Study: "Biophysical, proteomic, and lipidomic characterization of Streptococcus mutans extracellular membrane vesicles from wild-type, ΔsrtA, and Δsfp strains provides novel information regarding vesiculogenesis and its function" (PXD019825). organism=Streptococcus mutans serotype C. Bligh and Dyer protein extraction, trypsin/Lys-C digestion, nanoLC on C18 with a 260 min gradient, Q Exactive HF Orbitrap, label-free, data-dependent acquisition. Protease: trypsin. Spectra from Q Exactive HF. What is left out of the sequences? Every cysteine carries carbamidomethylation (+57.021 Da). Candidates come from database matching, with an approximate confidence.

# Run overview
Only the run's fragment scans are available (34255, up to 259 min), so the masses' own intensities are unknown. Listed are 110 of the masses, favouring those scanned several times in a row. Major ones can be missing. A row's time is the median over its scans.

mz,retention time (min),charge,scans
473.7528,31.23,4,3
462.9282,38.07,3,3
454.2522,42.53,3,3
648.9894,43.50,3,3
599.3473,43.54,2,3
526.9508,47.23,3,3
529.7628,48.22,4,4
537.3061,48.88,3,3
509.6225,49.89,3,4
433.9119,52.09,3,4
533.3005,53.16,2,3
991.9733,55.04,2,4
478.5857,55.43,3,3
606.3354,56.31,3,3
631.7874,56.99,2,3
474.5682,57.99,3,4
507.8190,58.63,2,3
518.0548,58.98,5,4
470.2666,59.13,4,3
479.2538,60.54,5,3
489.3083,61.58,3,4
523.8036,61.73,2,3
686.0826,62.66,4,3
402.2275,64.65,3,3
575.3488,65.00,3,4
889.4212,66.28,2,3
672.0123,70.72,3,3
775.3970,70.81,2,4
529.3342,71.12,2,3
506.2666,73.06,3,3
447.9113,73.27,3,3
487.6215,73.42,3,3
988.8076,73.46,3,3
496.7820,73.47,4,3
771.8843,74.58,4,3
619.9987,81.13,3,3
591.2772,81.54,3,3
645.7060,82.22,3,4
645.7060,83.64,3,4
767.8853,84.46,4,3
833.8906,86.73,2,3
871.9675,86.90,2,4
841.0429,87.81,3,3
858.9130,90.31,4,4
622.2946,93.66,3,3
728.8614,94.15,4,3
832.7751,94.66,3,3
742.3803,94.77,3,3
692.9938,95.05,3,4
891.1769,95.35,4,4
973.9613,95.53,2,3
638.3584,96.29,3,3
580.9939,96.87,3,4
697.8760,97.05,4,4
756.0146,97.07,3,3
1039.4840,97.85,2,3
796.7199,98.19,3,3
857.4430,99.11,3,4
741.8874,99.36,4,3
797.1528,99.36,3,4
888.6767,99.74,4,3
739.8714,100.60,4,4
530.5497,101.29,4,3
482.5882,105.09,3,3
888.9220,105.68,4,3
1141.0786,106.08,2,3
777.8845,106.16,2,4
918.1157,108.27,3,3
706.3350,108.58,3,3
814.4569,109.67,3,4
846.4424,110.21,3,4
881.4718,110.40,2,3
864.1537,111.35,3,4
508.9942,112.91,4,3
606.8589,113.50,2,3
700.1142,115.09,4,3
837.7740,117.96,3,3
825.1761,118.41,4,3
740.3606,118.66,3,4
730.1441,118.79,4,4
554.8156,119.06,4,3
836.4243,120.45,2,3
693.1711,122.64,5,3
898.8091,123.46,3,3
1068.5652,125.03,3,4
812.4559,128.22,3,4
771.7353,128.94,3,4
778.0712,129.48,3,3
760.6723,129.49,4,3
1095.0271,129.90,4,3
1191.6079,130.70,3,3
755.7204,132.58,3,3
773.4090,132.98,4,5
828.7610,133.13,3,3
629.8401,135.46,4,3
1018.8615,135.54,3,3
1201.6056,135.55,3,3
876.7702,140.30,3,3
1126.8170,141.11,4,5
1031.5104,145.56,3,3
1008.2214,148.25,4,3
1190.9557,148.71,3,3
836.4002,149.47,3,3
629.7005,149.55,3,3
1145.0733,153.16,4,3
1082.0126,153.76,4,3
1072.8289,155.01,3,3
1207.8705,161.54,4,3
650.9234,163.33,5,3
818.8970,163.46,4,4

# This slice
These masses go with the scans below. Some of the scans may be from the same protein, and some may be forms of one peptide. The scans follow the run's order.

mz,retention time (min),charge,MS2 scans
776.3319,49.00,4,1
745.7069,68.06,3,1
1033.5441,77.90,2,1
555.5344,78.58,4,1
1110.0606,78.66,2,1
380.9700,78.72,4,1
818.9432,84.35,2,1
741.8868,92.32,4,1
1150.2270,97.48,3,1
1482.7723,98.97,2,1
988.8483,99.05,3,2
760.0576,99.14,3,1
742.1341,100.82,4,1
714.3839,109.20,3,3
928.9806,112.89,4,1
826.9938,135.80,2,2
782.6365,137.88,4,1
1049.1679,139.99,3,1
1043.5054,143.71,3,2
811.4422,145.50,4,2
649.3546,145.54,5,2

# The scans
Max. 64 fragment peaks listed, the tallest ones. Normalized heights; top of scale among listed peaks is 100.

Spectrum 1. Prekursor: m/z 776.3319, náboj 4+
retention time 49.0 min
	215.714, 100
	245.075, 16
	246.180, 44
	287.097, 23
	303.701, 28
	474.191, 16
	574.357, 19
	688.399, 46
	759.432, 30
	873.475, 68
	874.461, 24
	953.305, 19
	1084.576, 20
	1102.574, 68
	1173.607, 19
Leading candidate: N[Deamidated]GNYDTGDDASDETASNSNAGTANANSQIVK (80%) / NGN[Deamidated]YDTGDDASDETASNSNAGTANANSQIVK (5%)
Protein: PTS transporter subunit EIIC (IGS65_007030, A0AAX1K1K8)
Ions assigned (first sequence): y2+ +VK 246.18 | y5+ +SQI 574.36 | y6+ +N 688.40 | y7+ +A 759.43 | y8+ +N 873.48 | y11+ +GTA 1102.57 | y12+ +A 1173.61 | b3+ +N[Deamidated]GN 287.10 | b9+ 953.31 | y11-H2O+ 1084.58 | internal-DE 245.08

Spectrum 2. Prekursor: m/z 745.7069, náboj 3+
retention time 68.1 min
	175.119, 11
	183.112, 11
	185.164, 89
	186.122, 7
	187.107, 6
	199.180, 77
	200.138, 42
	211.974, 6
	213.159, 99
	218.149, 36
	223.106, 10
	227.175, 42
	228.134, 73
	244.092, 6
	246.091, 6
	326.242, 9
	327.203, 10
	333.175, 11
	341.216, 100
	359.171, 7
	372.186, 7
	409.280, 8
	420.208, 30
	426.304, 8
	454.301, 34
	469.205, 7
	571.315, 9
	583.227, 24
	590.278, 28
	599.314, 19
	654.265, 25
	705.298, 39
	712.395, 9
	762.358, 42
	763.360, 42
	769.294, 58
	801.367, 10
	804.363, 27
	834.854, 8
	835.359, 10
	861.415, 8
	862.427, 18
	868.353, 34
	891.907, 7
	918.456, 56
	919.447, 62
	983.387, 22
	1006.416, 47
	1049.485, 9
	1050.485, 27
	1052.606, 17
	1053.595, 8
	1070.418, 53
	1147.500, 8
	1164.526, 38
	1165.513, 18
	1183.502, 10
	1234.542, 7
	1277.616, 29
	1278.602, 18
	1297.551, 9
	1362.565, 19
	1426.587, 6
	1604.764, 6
Leading candidate: IINLLGGKENISDVDACM[Oxidation]TR (99%)
Protein: PTS transporter subunit EIIC (IGS65_007030, A0AAX1K1K8)
Ions assigned: y1+ +R 175.12 | y4+ +CM[Oxidation]T 583.23 | y5+ +A 654.27 | y6+ +D 769.29 | y7+ +V 868.35 | y8+ +D 983.39 | y9+ +S 1070.42 | y10+ +I 1183.50 | y11+ +N 1297.55 | y12+ +E 1426.59 | b2+ +II 227.18 | b3+ +N 341.22 | b4+ +L 454.30 | b10+ 1052.61 | y6-CH4SO+ 705.30 | y7-CH4SO+ 804.36 | y9-CH4SO+ 1006.42 | a2+ 199.18 | a4+ 426.30 | internal-LGG 228.13 | internal-KEN 372.19

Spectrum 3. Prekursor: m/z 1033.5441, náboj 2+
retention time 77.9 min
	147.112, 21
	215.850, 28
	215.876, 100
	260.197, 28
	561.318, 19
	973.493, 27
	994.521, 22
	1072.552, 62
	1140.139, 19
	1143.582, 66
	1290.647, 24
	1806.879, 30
Leading candidate: SADRETTVIVAFTNTAELK (90%)
Protein: PTS transporter subunit EIIC (IGS65_007030, A0AAX1K1K8)
Ions assigned: y1+ +K 147.11 | y2+ +L 260.20 | y5+ +TAE 561.32 | y9+ 994.52 | b9+ 973.49 | b10+ +V 1072.55 | b11+ +A 1143.58 | b12+ +F 1290.65 | b17+ 1806.88

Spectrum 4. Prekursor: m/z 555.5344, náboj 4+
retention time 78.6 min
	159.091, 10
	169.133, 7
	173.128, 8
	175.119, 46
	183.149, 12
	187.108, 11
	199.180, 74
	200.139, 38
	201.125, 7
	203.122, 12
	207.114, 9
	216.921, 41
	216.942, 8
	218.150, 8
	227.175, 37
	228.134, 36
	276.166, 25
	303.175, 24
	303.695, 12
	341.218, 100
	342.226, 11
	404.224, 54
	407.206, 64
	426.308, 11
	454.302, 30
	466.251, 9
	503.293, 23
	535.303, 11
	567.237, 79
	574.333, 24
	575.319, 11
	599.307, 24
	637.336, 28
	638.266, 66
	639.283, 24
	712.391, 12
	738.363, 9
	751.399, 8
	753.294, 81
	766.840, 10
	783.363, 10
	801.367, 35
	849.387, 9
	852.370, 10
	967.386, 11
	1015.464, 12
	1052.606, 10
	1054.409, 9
Compared with scan 2, the neutral mass is about 15.99 Da lighter. The peaks in common include that scan's b2+, b3+, b4+, b10+ and y1+. Moved by the same mass: that scan's y4+ to 567.24, y5+ to 638.27, y6+ to 753.29, y7+ to 852.37, y8+ to 967.39.
Leading candidate: IINLLGGKENISDVDACMTR (99%)
Protein: PTS transporter subunit EIIC (IGS65_007030, A0AAX1K1K8)
Ions assigned: y1+ +R 175.12 | y2+ +T 276.17 | y3+ +M 407.21 | y4+ +C 567.24 | y5+ +A 638.27 | y6+ +D 753.29 | y7+ +V 852.37 | y8+ +D 967.39 | b2+ +II 227.18 | b3+ +N 341.22 | b4+ +L 454.30 | b10+ 1052.61 | a2+ 199.18 | a4+ 426.31 | internal-IS-CO 173.13 | internal-IN-CO 200.14 | internal-IS 201.13 | internal-IN 228.13

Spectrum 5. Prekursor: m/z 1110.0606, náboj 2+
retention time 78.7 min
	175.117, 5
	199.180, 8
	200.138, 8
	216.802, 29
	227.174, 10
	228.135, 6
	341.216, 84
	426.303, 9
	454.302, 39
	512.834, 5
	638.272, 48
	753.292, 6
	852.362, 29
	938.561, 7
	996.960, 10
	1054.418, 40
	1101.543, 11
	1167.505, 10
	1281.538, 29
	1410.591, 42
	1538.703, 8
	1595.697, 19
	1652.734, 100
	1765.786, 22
The same neutral mass as scan 4, at another charge and at about the same time. Recurring here: scan 4's b2+, b3+, b4+, y1+, y5+, y6+ and y7+.
Leading candidate: IINLLGGKENISDVDACMTR (99%)
Protein: PTS transporter subunit EIIC (IGS65_007030, A0AAX1K1K8)
Ions assigned: y1+ +R 175.12 | y5+ 638.27 | y6+ +D 753.29 | y7+ +V 852.36 | y9+ +SD 1054.42 | y10+ +I 1167.51 | y11+ +N 1281.54 | y12+ +E 1410.59 | y13+ +K 1538.70 | y14+ +G 1595.70 | y15+ +G 1652.73 | y16+ +L 1765.79 | y18++ +NL 996.96 | b2+ +II 227.17 | b3+ +N 341.22 | b4+ +L 454.30 | b9+ 938.56 | a2+ 199.18 | a4+ 426.30 | precursor-NH3++ 1101.54 | internal-IN-CO 200.14 | internal-IN 228.14

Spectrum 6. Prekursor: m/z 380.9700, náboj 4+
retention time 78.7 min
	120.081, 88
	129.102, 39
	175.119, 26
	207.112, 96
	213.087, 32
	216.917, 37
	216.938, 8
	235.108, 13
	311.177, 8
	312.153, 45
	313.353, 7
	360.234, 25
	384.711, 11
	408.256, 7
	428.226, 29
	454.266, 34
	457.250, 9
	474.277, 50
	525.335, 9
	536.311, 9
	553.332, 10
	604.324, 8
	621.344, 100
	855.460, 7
Leading candidate: KLPDVLSFFNGKR (99%)
Protein: PTS transporter subunit EIIC (IGS65_007030, A0AAX1K1K8)
Ions assigned: y1+ +R 175.12 | y3+ +GK 360.23 | y4+ +N 474.28 | y5+ +F 621.34 | y5++ 311.18 | y6++ +F 384.71 | y7++ +S 428.23 | b4+ 454.27 | b5+ +V 553.33 | y4-NH3+ 457.25 | y5-NH3+ 604.32 | b5-NH3+ 536.31 | a5+ 525.34 | internal-SF-CO 207.11 | internal-PD 213.09 | internal-SF 235.11 | internal-PDV 312.15 | immonium F 120.08

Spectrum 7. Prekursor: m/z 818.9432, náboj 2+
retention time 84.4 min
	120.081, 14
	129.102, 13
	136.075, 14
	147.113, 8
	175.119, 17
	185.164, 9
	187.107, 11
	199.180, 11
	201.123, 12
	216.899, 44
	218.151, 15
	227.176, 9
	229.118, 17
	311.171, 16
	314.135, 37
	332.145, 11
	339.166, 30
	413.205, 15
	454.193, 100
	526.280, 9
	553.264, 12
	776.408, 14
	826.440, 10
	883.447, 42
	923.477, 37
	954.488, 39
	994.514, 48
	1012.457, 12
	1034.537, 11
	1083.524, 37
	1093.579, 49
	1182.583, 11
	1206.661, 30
Leading candidate: ETTVIVAFTNTAELK (99%)
Protein: PTS transporter subunit EIIC (IGS65_007030, A0AAX1K1K8)
Ions assigned: y1+ +K 147.11 | y7+ 776.41 | y8+ +F 923.48 | y9+ +A 994.51 | y10+ +V 1093.58 | y11+ +I 1206.66 | b3+ +ETT 332.15 | y1-H2O+ 129.10 | b3-H2O+ 314.14 | b4-H2O+ 413.21 | b5-H2O+ 526.28 | immonium F 120.08

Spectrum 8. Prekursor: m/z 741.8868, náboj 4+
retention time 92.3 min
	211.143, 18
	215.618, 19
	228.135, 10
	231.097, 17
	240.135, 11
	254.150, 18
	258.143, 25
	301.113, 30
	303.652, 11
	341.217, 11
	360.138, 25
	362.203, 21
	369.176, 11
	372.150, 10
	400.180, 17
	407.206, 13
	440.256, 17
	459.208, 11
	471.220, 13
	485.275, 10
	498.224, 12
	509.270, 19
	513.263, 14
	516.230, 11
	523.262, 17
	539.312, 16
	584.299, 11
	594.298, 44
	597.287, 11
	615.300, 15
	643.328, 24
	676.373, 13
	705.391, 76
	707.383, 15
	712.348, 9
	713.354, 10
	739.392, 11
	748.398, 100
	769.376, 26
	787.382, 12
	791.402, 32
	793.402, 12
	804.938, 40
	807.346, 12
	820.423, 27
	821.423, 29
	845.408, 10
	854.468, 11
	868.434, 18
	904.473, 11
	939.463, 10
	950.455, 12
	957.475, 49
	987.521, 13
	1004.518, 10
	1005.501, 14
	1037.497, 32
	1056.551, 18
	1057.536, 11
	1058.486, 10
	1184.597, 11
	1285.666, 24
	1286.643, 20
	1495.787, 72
Leading candidate: GVTEEVATVADGQVLPITQVHDPVFSQK (99%)
Protein: PTS transporter subunit EIIC (IGS65_007030, A0AAX1K1K8)
Ions assigned: y3+ +SQK 362.20 | y4+ +F 509.27 | y6+ +PV 705.39 | y7+ +D 820.42 | y9+ +VH 1056.55 | y10+ +Q 1184.60 | y11+ +T 1285.67 | y11++ 643.33 | y13+ +PI 1495.79 | y13++ 748.40 | y14++ +L 804.94 | y15++ +V 854.47 | y18++ +DGQ 1004.52 | b3+ +GVT 258.14 | b5+ +EE 516.23 | b6+ +V 615.30 | b8+ +AT 787.38 | b10+ +VA 957.48 | y10-NH3++ 584.30 | y13-H2O++ 739.39 | b3-H2O+ 240.14 | b4-H2O+ 369.18 | b5-H2O+ 498.22 | b6-H2O+ 597.29 | b8-H2O+ 769.38 | b9-H2O+ 868.43 | b10-H2O+ 939.46 | internal-LP 211.14 | internal-QV 228.14 | internal-TE 231.10 | internal-DGQ 301.11 | internal-QVL 341.22 | internal-TEE 360.14 | internal-ADGQ 372.15 | internal-DGQV 400.18 | internal-VTEE 459.21 | internal-PITQVH 676.37
Likely also present: YSAEIQDPATLSENIANAYR [z=3] - y4+ 523.26 | y5+ 594.30 | y6+ 707.38 | b7+ 807.35 | y7+ 821.42 | y9+ 1037.50

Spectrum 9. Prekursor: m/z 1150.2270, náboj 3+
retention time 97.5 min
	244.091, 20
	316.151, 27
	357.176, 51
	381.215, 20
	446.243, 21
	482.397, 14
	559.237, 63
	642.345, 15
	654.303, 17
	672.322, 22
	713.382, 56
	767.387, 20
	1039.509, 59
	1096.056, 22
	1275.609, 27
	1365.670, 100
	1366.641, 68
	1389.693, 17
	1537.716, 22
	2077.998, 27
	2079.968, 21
Leading candidate: SDIQDLLDSGVDIPKTDVTAPEEDKTADVSFK (90%)
Protein: a variant or close relative of PTS transporter subunit EIIC (IGS65_007030, A0AAX1K1K8)
Ions assigned: y3+ +SFK 381.22 | y7+ 767.39 | y12+ 1365.67 | y14+ +TA 1537.72 | y19+ 2078.00 | y19++ 1039.51 | y20++ +I 1096.06 | b3+ +SDI 316.15 | b5+ +QD 559.24 | b6+ +L 672.32 | b6-H2O+ 654.30 | internal-QD 244.09 | internal-DIQ 357.18 | internal-PKTDVT 642.35

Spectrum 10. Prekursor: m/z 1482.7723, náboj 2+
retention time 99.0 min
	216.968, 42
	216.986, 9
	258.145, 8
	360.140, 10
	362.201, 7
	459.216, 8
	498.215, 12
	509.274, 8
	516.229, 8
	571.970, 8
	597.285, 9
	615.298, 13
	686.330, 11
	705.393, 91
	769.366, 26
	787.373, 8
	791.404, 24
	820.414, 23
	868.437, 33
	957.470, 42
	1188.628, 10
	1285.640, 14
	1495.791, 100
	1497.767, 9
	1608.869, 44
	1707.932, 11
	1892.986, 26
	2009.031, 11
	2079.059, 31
The same neutral mass as scan 8, in a different charge state, but 7 min later. Recurring here: that scan's b8+, b10+, y3+, y4+, y6+, y7+, y11+ and y13+.
Leading candidate: GVTEEVATVADGQVLPITQVHDPVFSQK (99%)
Protein: PTS transporter subunit EIIC (IGS65_007030, A0AAX1K1K8)
Ions assigned: y3+ +SQK 362.20 | y4+ +F 509.27 | y6+ +PV 705.39 | y7+ +D 820.41 | y11+ 1285.64 | y13+ +PI 1495.79 | y14+ +L 1608.87 | y15+ +V 1707.93 | y17+ +GQ 1892.99 | y19+ +AD 2079.06 | b3+ +GVT 258.15 | b5+ +EE 516.23 | b6+ +V 615.30 | b7+ +A 686.33 | b8+ +T 787.37 | b10+ +VA 957.47 | b5-H2O+ 498.22 | b6-H2O+ 597.29 | b8-H2O+ 769.37 | b9-H2O+ 868.44 | internal-TEE 360.14

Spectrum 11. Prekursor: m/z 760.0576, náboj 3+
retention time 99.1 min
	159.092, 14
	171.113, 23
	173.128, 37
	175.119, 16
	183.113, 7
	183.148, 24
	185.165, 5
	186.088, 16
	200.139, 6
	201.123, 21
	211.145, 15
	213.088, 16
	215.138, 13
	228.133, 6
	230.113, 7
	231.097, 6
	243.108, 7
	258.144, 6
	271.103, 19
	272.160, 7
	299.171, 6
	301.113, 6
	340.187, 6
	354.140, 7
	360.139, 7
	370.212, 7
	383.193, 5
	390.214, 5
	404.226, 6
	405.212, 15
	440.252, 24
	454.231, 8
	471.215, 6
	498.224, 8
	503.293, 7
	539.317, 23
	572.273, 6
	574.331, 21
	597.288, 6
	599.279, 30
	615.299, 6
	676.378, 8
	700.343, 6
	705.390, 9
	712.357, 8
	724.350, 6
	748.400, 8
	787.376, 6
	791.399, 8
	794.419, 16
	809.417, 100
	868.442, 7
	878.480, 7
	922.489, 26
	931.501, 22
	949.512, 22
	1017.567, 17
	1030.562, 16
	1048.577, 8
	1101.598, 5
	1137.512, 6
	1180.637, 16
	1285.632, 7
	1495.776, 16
Compared with scan 8, this peptide measures about 686.37 Da lighter. Recurring here: scan 8's b3+, b6+ and b8+. Shifted by that mass, divided by the ion's charge: that scan's y10+ to 498.22 (y4+ here), y13+ to 809.42 (y7+ here), y13++ to 405.21 (y7++ here).
Leading candidate: GVTEEVATVADGQVLPITQVHD (90%)
Protein: PTS transporter subunit EIIC (IGS65_007030, A0AAX1K1K8)
Ions assigned: y2+ +HD 271.10 | y4+ +QV 498.22 | y5+ +T 599.28 | y6+ +I 712.36 | y7+ +P 809.42 | y7++ 405.21 | y8+ +L 922.49 | b3+ +GVT 258.14 | b6+ +EEV 615.30 | b8+ +AT 787.38 | y7-H2O+ 791.40 | b6-H2O+ 597.29 | b9-H2O+ 868.44 | internal-VAT 272.16 | internal-DGQ 301.11 | internal-TEE 360.14 | internal-PITQ 440.25 | internal-PITQV 539.32 | internal-PITQVH 676.38

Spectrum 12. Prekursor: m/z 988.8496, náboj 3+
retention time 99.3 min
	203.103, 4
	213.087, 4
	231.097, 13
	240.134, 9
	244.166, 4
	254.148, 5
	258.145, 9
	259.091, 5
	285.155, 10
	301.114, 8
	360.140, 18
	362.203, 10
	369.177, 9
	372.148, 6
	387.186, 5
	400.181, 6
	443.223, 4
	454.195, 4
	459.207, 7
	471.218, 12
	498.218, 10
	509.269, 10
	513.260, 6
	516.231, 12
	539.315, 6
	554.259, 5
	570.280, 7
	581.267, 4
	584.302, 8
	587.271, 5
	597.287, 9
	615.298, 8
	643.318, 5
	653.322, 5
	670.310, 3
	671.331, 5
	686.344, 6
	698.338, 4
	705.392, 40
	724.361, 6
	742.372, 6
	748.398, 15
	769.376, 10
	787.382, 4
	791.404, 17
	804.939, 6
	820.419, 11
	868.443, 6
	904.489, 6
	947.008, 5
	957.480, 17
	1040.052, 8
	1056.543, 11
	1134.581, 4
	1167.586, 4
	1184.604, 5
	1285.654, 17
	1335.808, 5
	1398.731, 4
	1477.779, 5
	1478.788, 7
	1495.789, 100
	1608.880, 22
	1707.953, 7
The same neutral mass as scan 10, at another charge and at about the same time. The peaks in common include that scan's y3+, y4+, y6+, y7+, y11+, y13+, y14+ and y15+.
Leading candidate: GVTEEVATVADGQVLPITQVHDPVFSQK (99%)
Protein: PTS transporter subunit EIIC (IGS65_007030, A0AAX1K1K8)
Ions assigned: y3+ +SQK 362.20 | y4+ +F 509.27 | y6+ +PV 705.39 | y7+ +D 820.42 | y9+ +VH 1056.54 | y10+ +Q 1184.60 | y11+ +T 1285.65 | y11++ 643.32 | y12+ +I 1398.73 | y13+ +P 1495.79 | y13++ 748.40 | y14+ +L 1608.88 | y14++ 804.94 | y15+ +V 1707.95 | y17++ +GQ 947.01 | y19++ +AD 1040.05 | b3+ +GVT 258.15 | b4+ +E 387.19 | b5+ +E 516.23 | b6+ +V 615.30 | b7+ +A 686.34 | b8+ +T 787.38 | b10+ +VA 957.48 | y10-NH3+ 1167.59 | y10-NH3++ 584.30 | y13-H2O+ 1477.78 | y13-NH3+ 1478.79 | b3-H2O+ 240.13 | b4-H2O+ 369.18 | b5-H2O+ 498.22 | b6-H2O+ 597.29 | b8-H2O+ 769.38 | b9-H2O+ 868.44 | internal-TE-CO 203.10 | internal-DP 213.09 | internal-TE 231.10 | internal-EE 259.09 | internal-GQV 285.16 | internal-DGQ 301.11 | internal-TEE 360.14 | internal-ADGQ 372.15 | internal-DGQV 400.18 | internal-VTEE 459.21 | internal-PITQV 539.32

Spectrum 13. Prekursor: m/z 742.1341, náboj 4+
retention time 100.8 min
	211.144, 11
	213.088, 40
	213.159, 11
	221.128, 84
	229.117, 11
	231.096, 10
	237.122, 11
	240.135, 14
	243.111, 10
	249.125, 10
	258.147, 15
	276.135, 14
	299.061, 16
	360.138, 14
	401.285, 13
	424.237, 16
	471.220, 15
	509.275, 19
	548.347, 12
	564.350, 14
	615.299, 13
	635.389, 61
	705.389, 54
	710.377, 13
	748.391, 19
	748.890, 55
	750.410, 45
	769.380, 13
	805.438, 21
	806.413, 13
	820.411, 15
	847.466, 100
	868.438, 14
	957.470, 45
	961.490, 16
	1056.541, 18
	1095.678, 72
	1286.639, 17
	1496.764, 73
Relative to scan 10, this peptide measures about 0.98 Da heavier. Recurring here: that scan's b3+, b6+, b10+, y4+, y6+ and y7+. Shifted by that mass: that scan's y11+ to 1286.64, y13+ to 1496.76.
Leading candidate: GVTEEVATVADGQVLPITQ[Deamidated]VHDPVFSQK (85%)
Protein: PTS transporter subunit EIIC (IGS65_007030, A0AAX1K1K8)
Ions assigned: y4+ 509.28 | y6+ +PV 705.39 | y7+ +D 820.41 | y9+ +VH 1056.54 | y11+ +TQ[Deamidated] 1286.64 | y13+ +PI 1496.76 | y13++ 748.89 | y14++ +L 805.44 | b3+ +GVT 258.15 | b6+ +EEV 615.30 | b10+ 957.47 | b3-H2O+ 240.14 | b8-H2O+ 769.38 | b9-H2O+ 868.44 | internal-TEE 360.14

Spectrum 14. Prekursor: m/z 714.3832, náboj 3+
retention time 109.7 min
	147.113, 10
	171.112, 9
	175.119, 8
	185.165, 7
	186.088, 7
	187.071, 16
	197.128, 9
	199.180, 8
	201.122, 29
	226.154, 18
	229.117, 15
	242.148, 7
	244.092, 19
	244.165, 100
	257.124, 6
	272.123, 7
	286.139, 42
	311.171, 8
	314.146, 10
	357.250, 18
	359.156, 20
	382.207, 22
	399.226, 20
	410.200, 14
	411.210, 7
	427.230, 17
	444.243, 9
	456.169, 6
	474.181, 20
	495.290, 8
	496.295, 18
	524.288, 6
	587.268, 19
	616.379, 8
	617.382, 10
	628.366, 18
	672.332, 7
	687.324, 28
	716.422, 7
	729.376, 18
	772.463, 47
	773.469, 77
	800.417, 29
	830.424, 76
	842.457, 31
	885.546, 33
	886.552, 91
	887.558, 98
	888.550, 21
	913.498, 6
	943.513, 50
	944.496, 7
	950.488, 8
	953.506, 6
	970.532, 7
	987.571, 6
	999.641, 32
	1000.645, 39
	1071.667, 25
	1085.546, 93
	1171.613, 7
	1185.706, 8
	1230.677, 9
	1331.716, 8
Leading candidate: ADVLKSDIQDLLDSGVDIPK (99%)
Protein: PTS transporter subunit EIIC (IGS65_007030, A0AAX1K1K8)
Ions assigned: y1+ +K 147.11 | y2+ +P 244.17 | y3+ +I 357.25 | y6+ +GVD 628.37 | y8+ +DS 830.42 | y9+ +L 943.51 | y11+ +DL 1171.61 | b2+ +AD 187.07 | b3+ +V 286.14 | b4+ +L 399.23 | b7+ +KSD 729.38 | b8+ +I 842.46 | b9+ +Q 970.53 | b10+ +D 1085.55 | y2-H2O+ 226.15 | b9-NH3+ 953.51 | internal-GVD 272.12 | internal-DSGV 359.16 | internal-LKSD 444.24
Likely also present: LGANAILGVSIAVAR [z=2] - b2+ 171.11 | y1+ 175.12 | b3+ 242.15 | b5+ 427.23 | y6+ 616.38 | y8+ 772.46 | y9+ 885.55

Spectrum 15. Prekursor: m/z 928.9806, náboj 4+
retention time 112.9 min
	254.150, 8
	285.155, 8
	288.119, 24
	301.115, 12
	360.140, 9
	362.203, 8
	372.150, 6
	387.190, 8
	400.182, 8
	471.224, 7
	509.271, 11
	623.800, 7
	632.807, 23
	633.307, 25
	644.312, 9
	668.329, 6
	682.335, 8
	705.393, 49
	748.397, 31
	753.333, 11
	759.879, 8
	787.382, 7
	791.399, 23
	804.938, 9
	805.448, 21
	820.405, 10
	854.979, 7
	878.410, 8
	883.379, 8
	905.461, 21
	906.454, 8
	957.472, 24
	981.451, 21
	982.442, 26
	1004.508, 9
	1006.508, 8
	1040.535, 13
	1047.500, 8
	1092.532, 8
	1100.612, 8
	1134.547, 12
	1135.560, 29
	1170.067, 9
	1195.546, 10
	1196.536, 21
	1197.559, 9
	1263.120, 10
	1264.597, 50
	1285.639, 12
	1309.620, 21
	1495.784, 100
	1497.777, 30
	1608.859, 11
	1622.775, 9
Against scan 10, this peptide measures about 748.36 Da heavier. Shared peaks include that scan's y3+, y4+, y6+, y7+, y11+, y13+ and y14+. Moved by the same mass: scan 10's b3+ to 1006.51 (b10+ here), b5+ to 1264.60 (b12+ here).
Leading candidate: TADVSFKGVTEEVATVADGQVLPITQVHDPVFSQK (90%)
Protein: PTS transporter subunit EIIC (IGS65_007030, A0AAX1K1K8)
Ions assigned: y3+ +SQK 362.20 | y4+ +F 509.27 | y6+ +PV 705.39 | y7+ +D 820.41 | y8+ +H 957.47 | y11+ +TQV 1285.64 | y13+ +PI 1495.78 | y13++ 748.40 | y14+ +L 1608.86 | y14++ 804.94 | b3+ +TAD 288.12 | b4+ +V 387.19 | b9+ 905.46 | b10+ +T 1006.51 | b11+ +E 1135.56 | b12+ +E 1264.60 | b12++ 632.81 | b13++ +V 682.34 | b12-H2O++ 623.80 | b15-NH3++ 759.88 | internal-GQV 285.16 | internal-DGQ 301.12 | internal-TEE 360.14 | internal-ADGQ 372.15 | internal-DGQV 400.18 | b12++ M+1 633.31

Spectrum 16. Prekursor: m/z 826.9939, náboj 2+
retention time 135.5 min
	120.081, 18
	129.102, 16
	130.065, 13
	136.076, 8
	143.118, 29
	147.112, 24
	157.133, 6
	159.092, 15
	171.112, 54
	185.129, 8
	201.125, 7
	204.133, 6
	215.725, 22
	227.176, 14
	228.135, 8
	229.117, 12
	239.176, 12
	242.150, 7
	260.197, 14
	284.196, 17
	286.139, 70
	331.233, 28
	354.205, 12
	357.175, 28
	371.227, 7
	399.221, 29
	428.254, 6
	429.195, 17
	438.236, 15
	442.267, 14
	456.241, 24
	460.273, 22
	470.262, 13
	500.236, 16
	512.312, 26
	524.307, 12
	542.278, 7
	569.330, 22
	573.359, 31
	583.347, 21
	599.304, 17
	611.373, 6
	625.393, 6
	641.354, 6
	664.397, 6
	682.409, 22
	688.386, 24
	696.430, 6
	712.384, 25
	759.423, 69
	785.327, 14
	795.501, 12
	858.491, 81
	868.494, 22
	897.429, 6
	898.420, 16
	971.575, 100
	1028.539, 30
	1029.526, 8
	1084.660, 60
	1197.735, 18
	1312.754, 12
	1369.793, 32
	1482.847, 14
Leading candidate: VALGDLLLVADLEAIK (99%)
Protein: PTS transporter subunit EIIC (IGS65_007030, A0AAX1K1K8)
Ions assigned: y1+ +K 147.11 | y2+ +I 260.20 | y3+ +A 331.23 | y4+ +E 460.27 | y5+ +L 573.36 | y6+ +D 688.39 | y7+ +A 759.42 | y8+ +V 858.49 | y9+ +L 971.58 | y10+ +L 1084.66 | y11+ +L 1197.74 | y13+ +GD 1369.79 | b2+ +VA 171.11 | b3+ +L 284.20 | b5+ +GD 456.24 | b6+ +L 569.33 | b7+ +L 682.41 | b8+ +L 795.50 | y1-H2O+ 129.10 | y4-H2O+ 442.27 | b5-H2O+ 438.24 | b7-H2O+ 664.40 | a2+ 143.12 | internal-AL-CO 157.13 | internal-AL 185.13 | internal-DL-CO 201.13 | internal-LL 227.18 | internal-DL 229.12 | internal-ALG 242.15 | internal-LGD 286.14 | internal-ALGD 357.18 | internal-LGDL 399.22 | internal-ADLE 429.20

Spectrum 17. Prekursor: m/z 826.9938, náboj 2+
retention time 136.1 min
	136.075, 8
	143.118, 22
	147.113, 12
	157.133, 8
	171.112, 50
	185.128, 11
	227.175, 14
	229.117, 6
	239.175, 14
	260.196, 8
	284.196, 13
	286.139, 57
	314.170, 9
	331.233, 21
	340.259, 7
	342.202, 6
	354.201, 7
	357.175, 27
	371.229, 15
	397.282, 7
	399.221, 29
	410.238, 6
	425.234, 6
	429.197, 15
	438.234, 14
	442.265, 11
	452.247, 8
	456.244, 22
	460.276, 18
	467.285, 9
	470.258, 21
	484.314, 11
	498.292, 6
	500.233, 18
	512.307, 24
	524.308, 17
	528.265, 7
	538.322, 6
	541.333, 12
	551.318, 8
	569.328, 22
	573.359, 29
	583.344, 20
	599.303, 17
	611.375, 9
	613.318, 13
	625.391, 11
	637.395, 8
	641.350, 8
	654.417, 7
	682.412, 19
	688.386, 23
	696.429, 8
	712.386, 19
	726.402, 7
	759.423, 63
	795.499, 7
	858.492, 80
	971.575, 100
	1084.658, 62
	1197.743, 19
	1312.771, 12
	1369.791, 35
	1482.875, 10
Same precursor as scan 16. Recurring here: scan 16's y5+, y6+, y7+, y8+, y9+, y10+, y11+ and y13+.
Leading candidate: VALGDLLLVADLEAIK (99%)
Protein: PTS transporter subunit EIIC (IGS65_007030, A0AAX1K1K8)
Ions assigned: y1+ +K 147.11 | y2+ +I 260.20 | y3+ +A 331.23 | y4+ +E 460.28 | y5+ +L 573.36 | y6+ +D 688.39 | y7+ +A 759.42 | y8+ +V 858.49 | y9+ +L 971.58 | y10+ +L 1084.66 | y11+ +L 1197.74 | y12+ +D 1312.77 | y13+ +G 1369.79 | y14+ +L 1482.88 | b2+ +VA 171.11 | b3+ +L 284.20 | b5+ +GD 456.24 | b6+ +L 569.33 | b7+ +L 682.41 | b8+ +L 795.50 | y4-H2O+ 442.27 | b5-H2O+ 438.23 | b6-H2O+ 551.32 | a2+ 143.12 | a6+ 541.33 | a7+ 654.42 | internal-AL-CO 157.13 | internal-AL 185.13 | internal-LL 227.18 | internal-DL 229.12 | internal-LGD 286.14 | internal-LEA 314.17 | internal-LLL 340.26 | internal-DLL 342.20 | internal-ALGD 357.18 | internal-LLVA 397.28 | internal-LGDL 399.22 | internal-ADLE 429.20

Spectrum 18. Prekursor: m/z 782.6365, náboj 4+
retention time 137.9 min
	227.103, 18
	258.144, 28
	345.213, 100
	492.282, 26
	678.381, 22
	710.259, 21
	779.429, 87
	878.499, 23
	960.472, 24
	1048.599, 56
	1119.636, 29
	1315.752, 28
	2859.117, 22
Leading candidate: MMGDGFAVEPENGNIYSPVAGLVTSVFPTK (90%)
Protein: PTS transporter subunit EIIC (IGS65_007030, A0AAX1K1K8)
Ions assigned: y3+ +PTK 345.21 | y4+ +F 492.28 | y6+ +SV 678.38 | y7+ +T 779.43 | y8+ +V 878.50 | y10+ +GL 1048.60 | y11+ +A 1119.64 | y13+ +PV 1315.75 | b7+ 710.26 | internal-EP 227.10

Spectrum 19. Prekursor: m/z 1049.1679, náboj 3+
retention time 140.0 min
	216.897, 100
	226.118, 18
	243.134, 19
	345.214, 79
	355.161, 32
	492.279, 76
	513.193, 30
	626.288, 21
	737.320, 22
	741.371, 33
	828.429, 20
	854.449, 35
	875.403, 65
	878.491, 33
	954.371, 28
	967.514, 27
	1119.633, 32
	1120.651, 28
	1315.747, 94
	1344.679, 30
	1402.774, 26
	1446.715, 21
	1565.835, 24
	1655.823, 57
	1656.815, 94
Leading candidate: M[Oxidation]MGDGFAVEPEN[Deamidated]GNIYSPVAGLVTSVFPTK at M+1 (65%) / M[Oxidation]MGDGFAVEPENGN[Deamidated]IYSPVAGLVTSVFPTK at M+1 (10%) / MM[Oxidation]GDGFAVEPENGNIYSPVAGLVTSVFPTK at M+2 (5%)
Protein: PTS transporter subunit EIIC (IGS65_007030, A0AAX1K1K8)
Ions assigned (first sequence): y3+ +PTK 345.21 | y4+ +F 492.28 | y8+ 878.49 | y11+ +AGL 1119.63 | y13+ +PV 1315.75 | y14+ +S 1402.77 | y15+ +Y 1565.84 | b9+ 954.37 | internal-PEN[Deamidated]GN 513.19

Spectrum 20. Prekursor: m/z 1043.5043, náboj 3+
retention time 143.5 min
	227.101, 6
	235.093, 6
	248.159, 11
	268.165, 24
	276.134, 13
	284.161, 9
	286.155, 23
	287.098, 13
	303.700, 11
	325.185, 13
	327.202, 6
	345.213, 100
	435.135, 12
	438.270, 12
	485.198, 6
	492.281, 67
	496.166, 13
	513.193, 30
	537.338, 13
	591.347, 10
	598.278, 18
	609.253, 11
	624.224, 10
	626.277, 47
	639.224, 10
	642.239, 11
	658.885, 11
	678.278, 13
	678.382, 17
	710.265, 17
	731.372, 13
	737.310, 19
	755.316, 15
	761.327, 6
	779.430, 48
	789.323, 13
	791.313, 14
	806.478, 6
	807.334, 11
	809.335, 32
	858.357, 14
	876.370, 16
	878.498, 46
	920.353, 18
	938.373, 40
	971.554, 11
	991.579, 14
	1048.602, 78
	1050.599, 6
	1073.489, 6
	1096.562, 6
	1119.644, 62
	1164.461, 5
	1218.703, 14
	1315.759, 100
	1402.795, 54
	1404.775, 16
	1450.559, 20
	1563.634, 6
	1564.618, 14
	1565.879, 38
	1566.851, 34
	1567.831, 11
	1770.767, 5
Against scan 18, the neutral mass is about 0.97 Da heavier. The peaks in common include scan 18's y3+, y4+, y6+, y7+, y8+, y10+, y11+ and y13+.
Leading candidate: MMGDGFAVEPEN[Deamidated]GNIYSPVAGLVTSVFPTK (80%) / MMGDGFAVEPENGN[Deamidated]IYSPVAGLVTSVFPTK (15%)
Protein: PTS transporter subunit EIIC (IGS65_007030, A0AAX1K1K8)
Ions assigned (first sequence): y2+ +TK 248.16 | y3+ +P 345.21 | y4+ +F 492.28 | y5+ +V 591.35 | y6+ +S 678.38 | y7+ +T 779.43 | y8+ +V 878.50 | y9+ +L 991.58 | y10+ +G 1048.60 | y11+ +A 1119.64 | y12+ +V 1218.70 | y13+ +P 1315.76 | y14+ +S 1402.80 | b4+ 435.14 | b6+ +GF 639.22 | b7+ +A 710.27 | b8+ +V 809.34 | b9+ +E 938.37 | b11+ +PE 1164.46 | b14+ +N[Deamidated]GN 1450.56 | b15+ +I 1563.63 | y3-H2O+ 327.20 | b8-H2O+ 791.31 | b9-H2O+ 920.35 | a2+ 235.09 | internal-EP 227.10 | internal-PVA 268.17 | internal-GFA 276.13 | internal-SPV 284.16 | internal-N[Deamidated]GN 287.10 | internal-PVAG 325.19 | internal-PVAGL 438.27 | internal-PEN[Deamidated]GN 513.19 | internal-PVAGLV 537.34 | internal-PEN[Deamidated]GNI 626.28

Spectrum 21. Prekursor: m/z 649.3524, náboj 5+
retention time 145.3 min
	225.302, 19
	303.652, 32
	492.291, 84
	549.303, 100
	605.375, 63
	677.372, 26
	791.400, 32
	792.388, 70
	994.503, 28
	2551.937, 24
Leading candidate: HALGLLTDDGLEVLVHVGLDTVALNGAPFSAK (60%)
Protein: PTS transporter subunit EIIC (IGS65_007030, A0AAX1K1K8), if the peptide is right
Ions assigned: y5+ 549.30 | y8+ +NGA 791.40 | b5+ 492.29 | b6+ +L 605.38

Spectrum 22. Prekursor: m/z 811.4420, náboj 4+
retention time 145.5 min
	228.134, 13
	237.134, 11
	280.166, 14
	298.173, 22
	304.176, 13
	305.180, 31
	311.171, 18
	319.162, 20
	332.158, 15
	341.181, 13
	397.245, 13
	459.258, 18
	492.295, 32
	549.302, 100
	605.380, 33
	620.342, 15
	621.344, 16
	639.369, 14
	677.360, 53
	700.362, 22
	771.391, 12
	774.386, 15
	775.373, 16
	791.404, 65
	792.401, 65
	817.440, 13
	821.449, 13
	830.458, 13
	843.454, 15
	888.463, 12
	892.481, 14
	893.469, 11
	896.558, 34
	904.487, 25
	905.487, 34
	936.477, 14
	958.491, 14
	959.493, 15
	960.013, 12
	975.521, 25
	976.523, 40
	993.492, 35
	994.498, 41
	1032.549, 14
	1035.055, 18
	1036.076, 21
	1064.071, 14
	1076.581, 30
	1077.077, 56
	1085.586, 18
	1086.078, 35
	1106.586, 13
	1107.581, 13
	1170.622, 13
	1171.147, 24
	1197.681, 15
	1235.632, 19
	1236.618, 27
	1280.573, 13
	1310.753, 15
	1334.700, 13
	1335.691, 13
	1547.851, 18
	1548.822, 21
Leading candidate: HALGLLTDDGLEVLVHVGLDTVALNGAPFSAK (99%)
Protein: PTS transporter subunit EIIC (IGS65_007030, A0AAX1K1K8)
Ions assigned: y3+ +SAK 305.18 | y5+ +PF 549.30 | y6+ +A 620.34 | y7+ +G 677.36 | y8+ +N 791.40 | y9+ +L 904.49 | y10+ +A 975.52 | b5+ 492.30 | b6+ +L 605.38 | b8+ +TD 821.45 | b9+ +D 936.48 | b10+ +G 993.49 | b11+ +L 1106.59 | b12+ +E 1235.63 | b13+ +V 1334.70 | b31++ 1548.82 | y8-NH3+ 774.39 | y10-NH3+ 958.49 | b3-H2O+ 304.18 | internal-PFS 332.16 | y8+ M+1 792.40 | y10-NH3+ M+1 959.49 | b10+ M+1 994.50 | b11+ M+1 1107.58

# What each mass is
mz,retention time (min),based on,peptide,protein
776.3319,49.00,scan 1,N[Deamidated]GNYDTGDDASDETASNSNAGTANANSQIVK (uncertain),PTS transporter subunit EIIC (A0AAX1K1K8)
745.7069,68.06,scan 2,IINLLGGKENISDVDACM[Oxidation]TR,PTS transporter subunit EIIC (A0AAX1K1K8)
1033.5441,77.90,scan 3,SADRETTVIVAFTNTAELK,PTS transporter subunit EIIC (A0AAX1K1K8)
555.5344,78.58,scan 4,IINLLGGKENISDVDACMTR,PTS transporter subunit EIIC (A0AAX1K1K8)
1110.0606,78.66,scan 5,IINLLGGKENISDVDACMTR,PTS transporter subunit EIIC (A0AAX1K1K8)
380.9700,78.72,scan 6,KLPDVLSFFNGKR,PTS transporter subunit EIIC (A0AAX1K1K8)
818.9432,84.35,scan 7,ETTVIVAFTNTAELK,PTS transporter subunit EIIC (A0AAX1K1K8)
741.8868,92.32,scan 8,GVTEEVATVADGQVLPITQVHDPVFSQK,PTS transporter subunit EIIC (A0AAX1K1K8)
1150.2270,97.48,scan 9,SDIQDLLDSGVDIPKTDVTAPEEDKTADVSFK,a variant or close relative of PTS transporter subunit EIIC (A0AAX1K1K8)
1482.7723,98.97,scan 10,GVTEEVATVADGQVLPITQVHDPVFSQK,PTS transporter subunit EIIC (A0AAX1K1K8)
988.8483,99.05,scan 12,GVTEEVATVADGQVLPITQVHDPVFSQK,PTS transporter subunit EIIC (A0AAX1K1K8)
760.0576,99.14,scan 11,GVTEEVATVADGQVLPITQVHD,PTS transporter subunit EIIC (A0AAX1K1K8)
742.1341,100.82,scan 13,GVTEEVATVADGQVLPITQ[Deamidated]VHDPVFSQK,PTS transporter subunit EIIC (A0AAX1K1K8)
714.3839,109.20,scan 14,ADVLKSDIQDLLDSGVDIPK,PTS transporter subunit EIIC (A0AAX1K1K8)
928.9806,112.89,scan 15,TADVSFKGVTEEVATVADGQVLPITQVHDPVFSQK,PTS transporter subunit EIIC (A0AAX1K1K8)
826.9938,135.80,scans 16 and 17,VALGDLLLVADLEAIK,PTS transporter subunit EIIC (A0AAX1K1K8)
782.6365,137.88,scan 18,MMGDGFAVEPENGNIYSPVAGLVTSVFPTK,PTS transporter subunit EIIC (A0AAX1K1K8)
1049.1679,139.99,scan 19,M[Oxidation]MGDGFAVEPEN[Deamidated]GNIYSPVAGLVTSVFPTK at M+1 (modification uncertain),PTS transporter subunit EIIC (A0AAX1K1K8)
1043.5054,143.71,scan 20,MMGDGFAVEPEN[Deamidated]GNIYSPVAGLVTSVFPTK (site uncertain),PTS transporter subunit EIIC (A0AAX1K1K8)
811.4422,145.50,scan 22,HALGLLTDDGLEVLVHVGLDTVALNGAPFSAK,PTS transporter subunit EIIC (A0AAX1K1K8)
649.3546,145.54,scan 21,HALGLLTDDGLEVLVHVGLDTVALNGAPFSAK (uncertain),"PTS transporter subunit EIIC (A0AAX1K1K8), if the peptide is right"

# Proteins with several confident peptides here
- Scans 1, 2, 3, 4, 5, 6, 7, 8, 9, 10, 11, 12, 13, 14, 15, 16, 17, 18, 19, 20 and 22: 13 peptides of PTS transporter subunit EIIC (IGS65_007030, A0AAX1K1K8) or of its close relatives. Scan 21 may belong here too.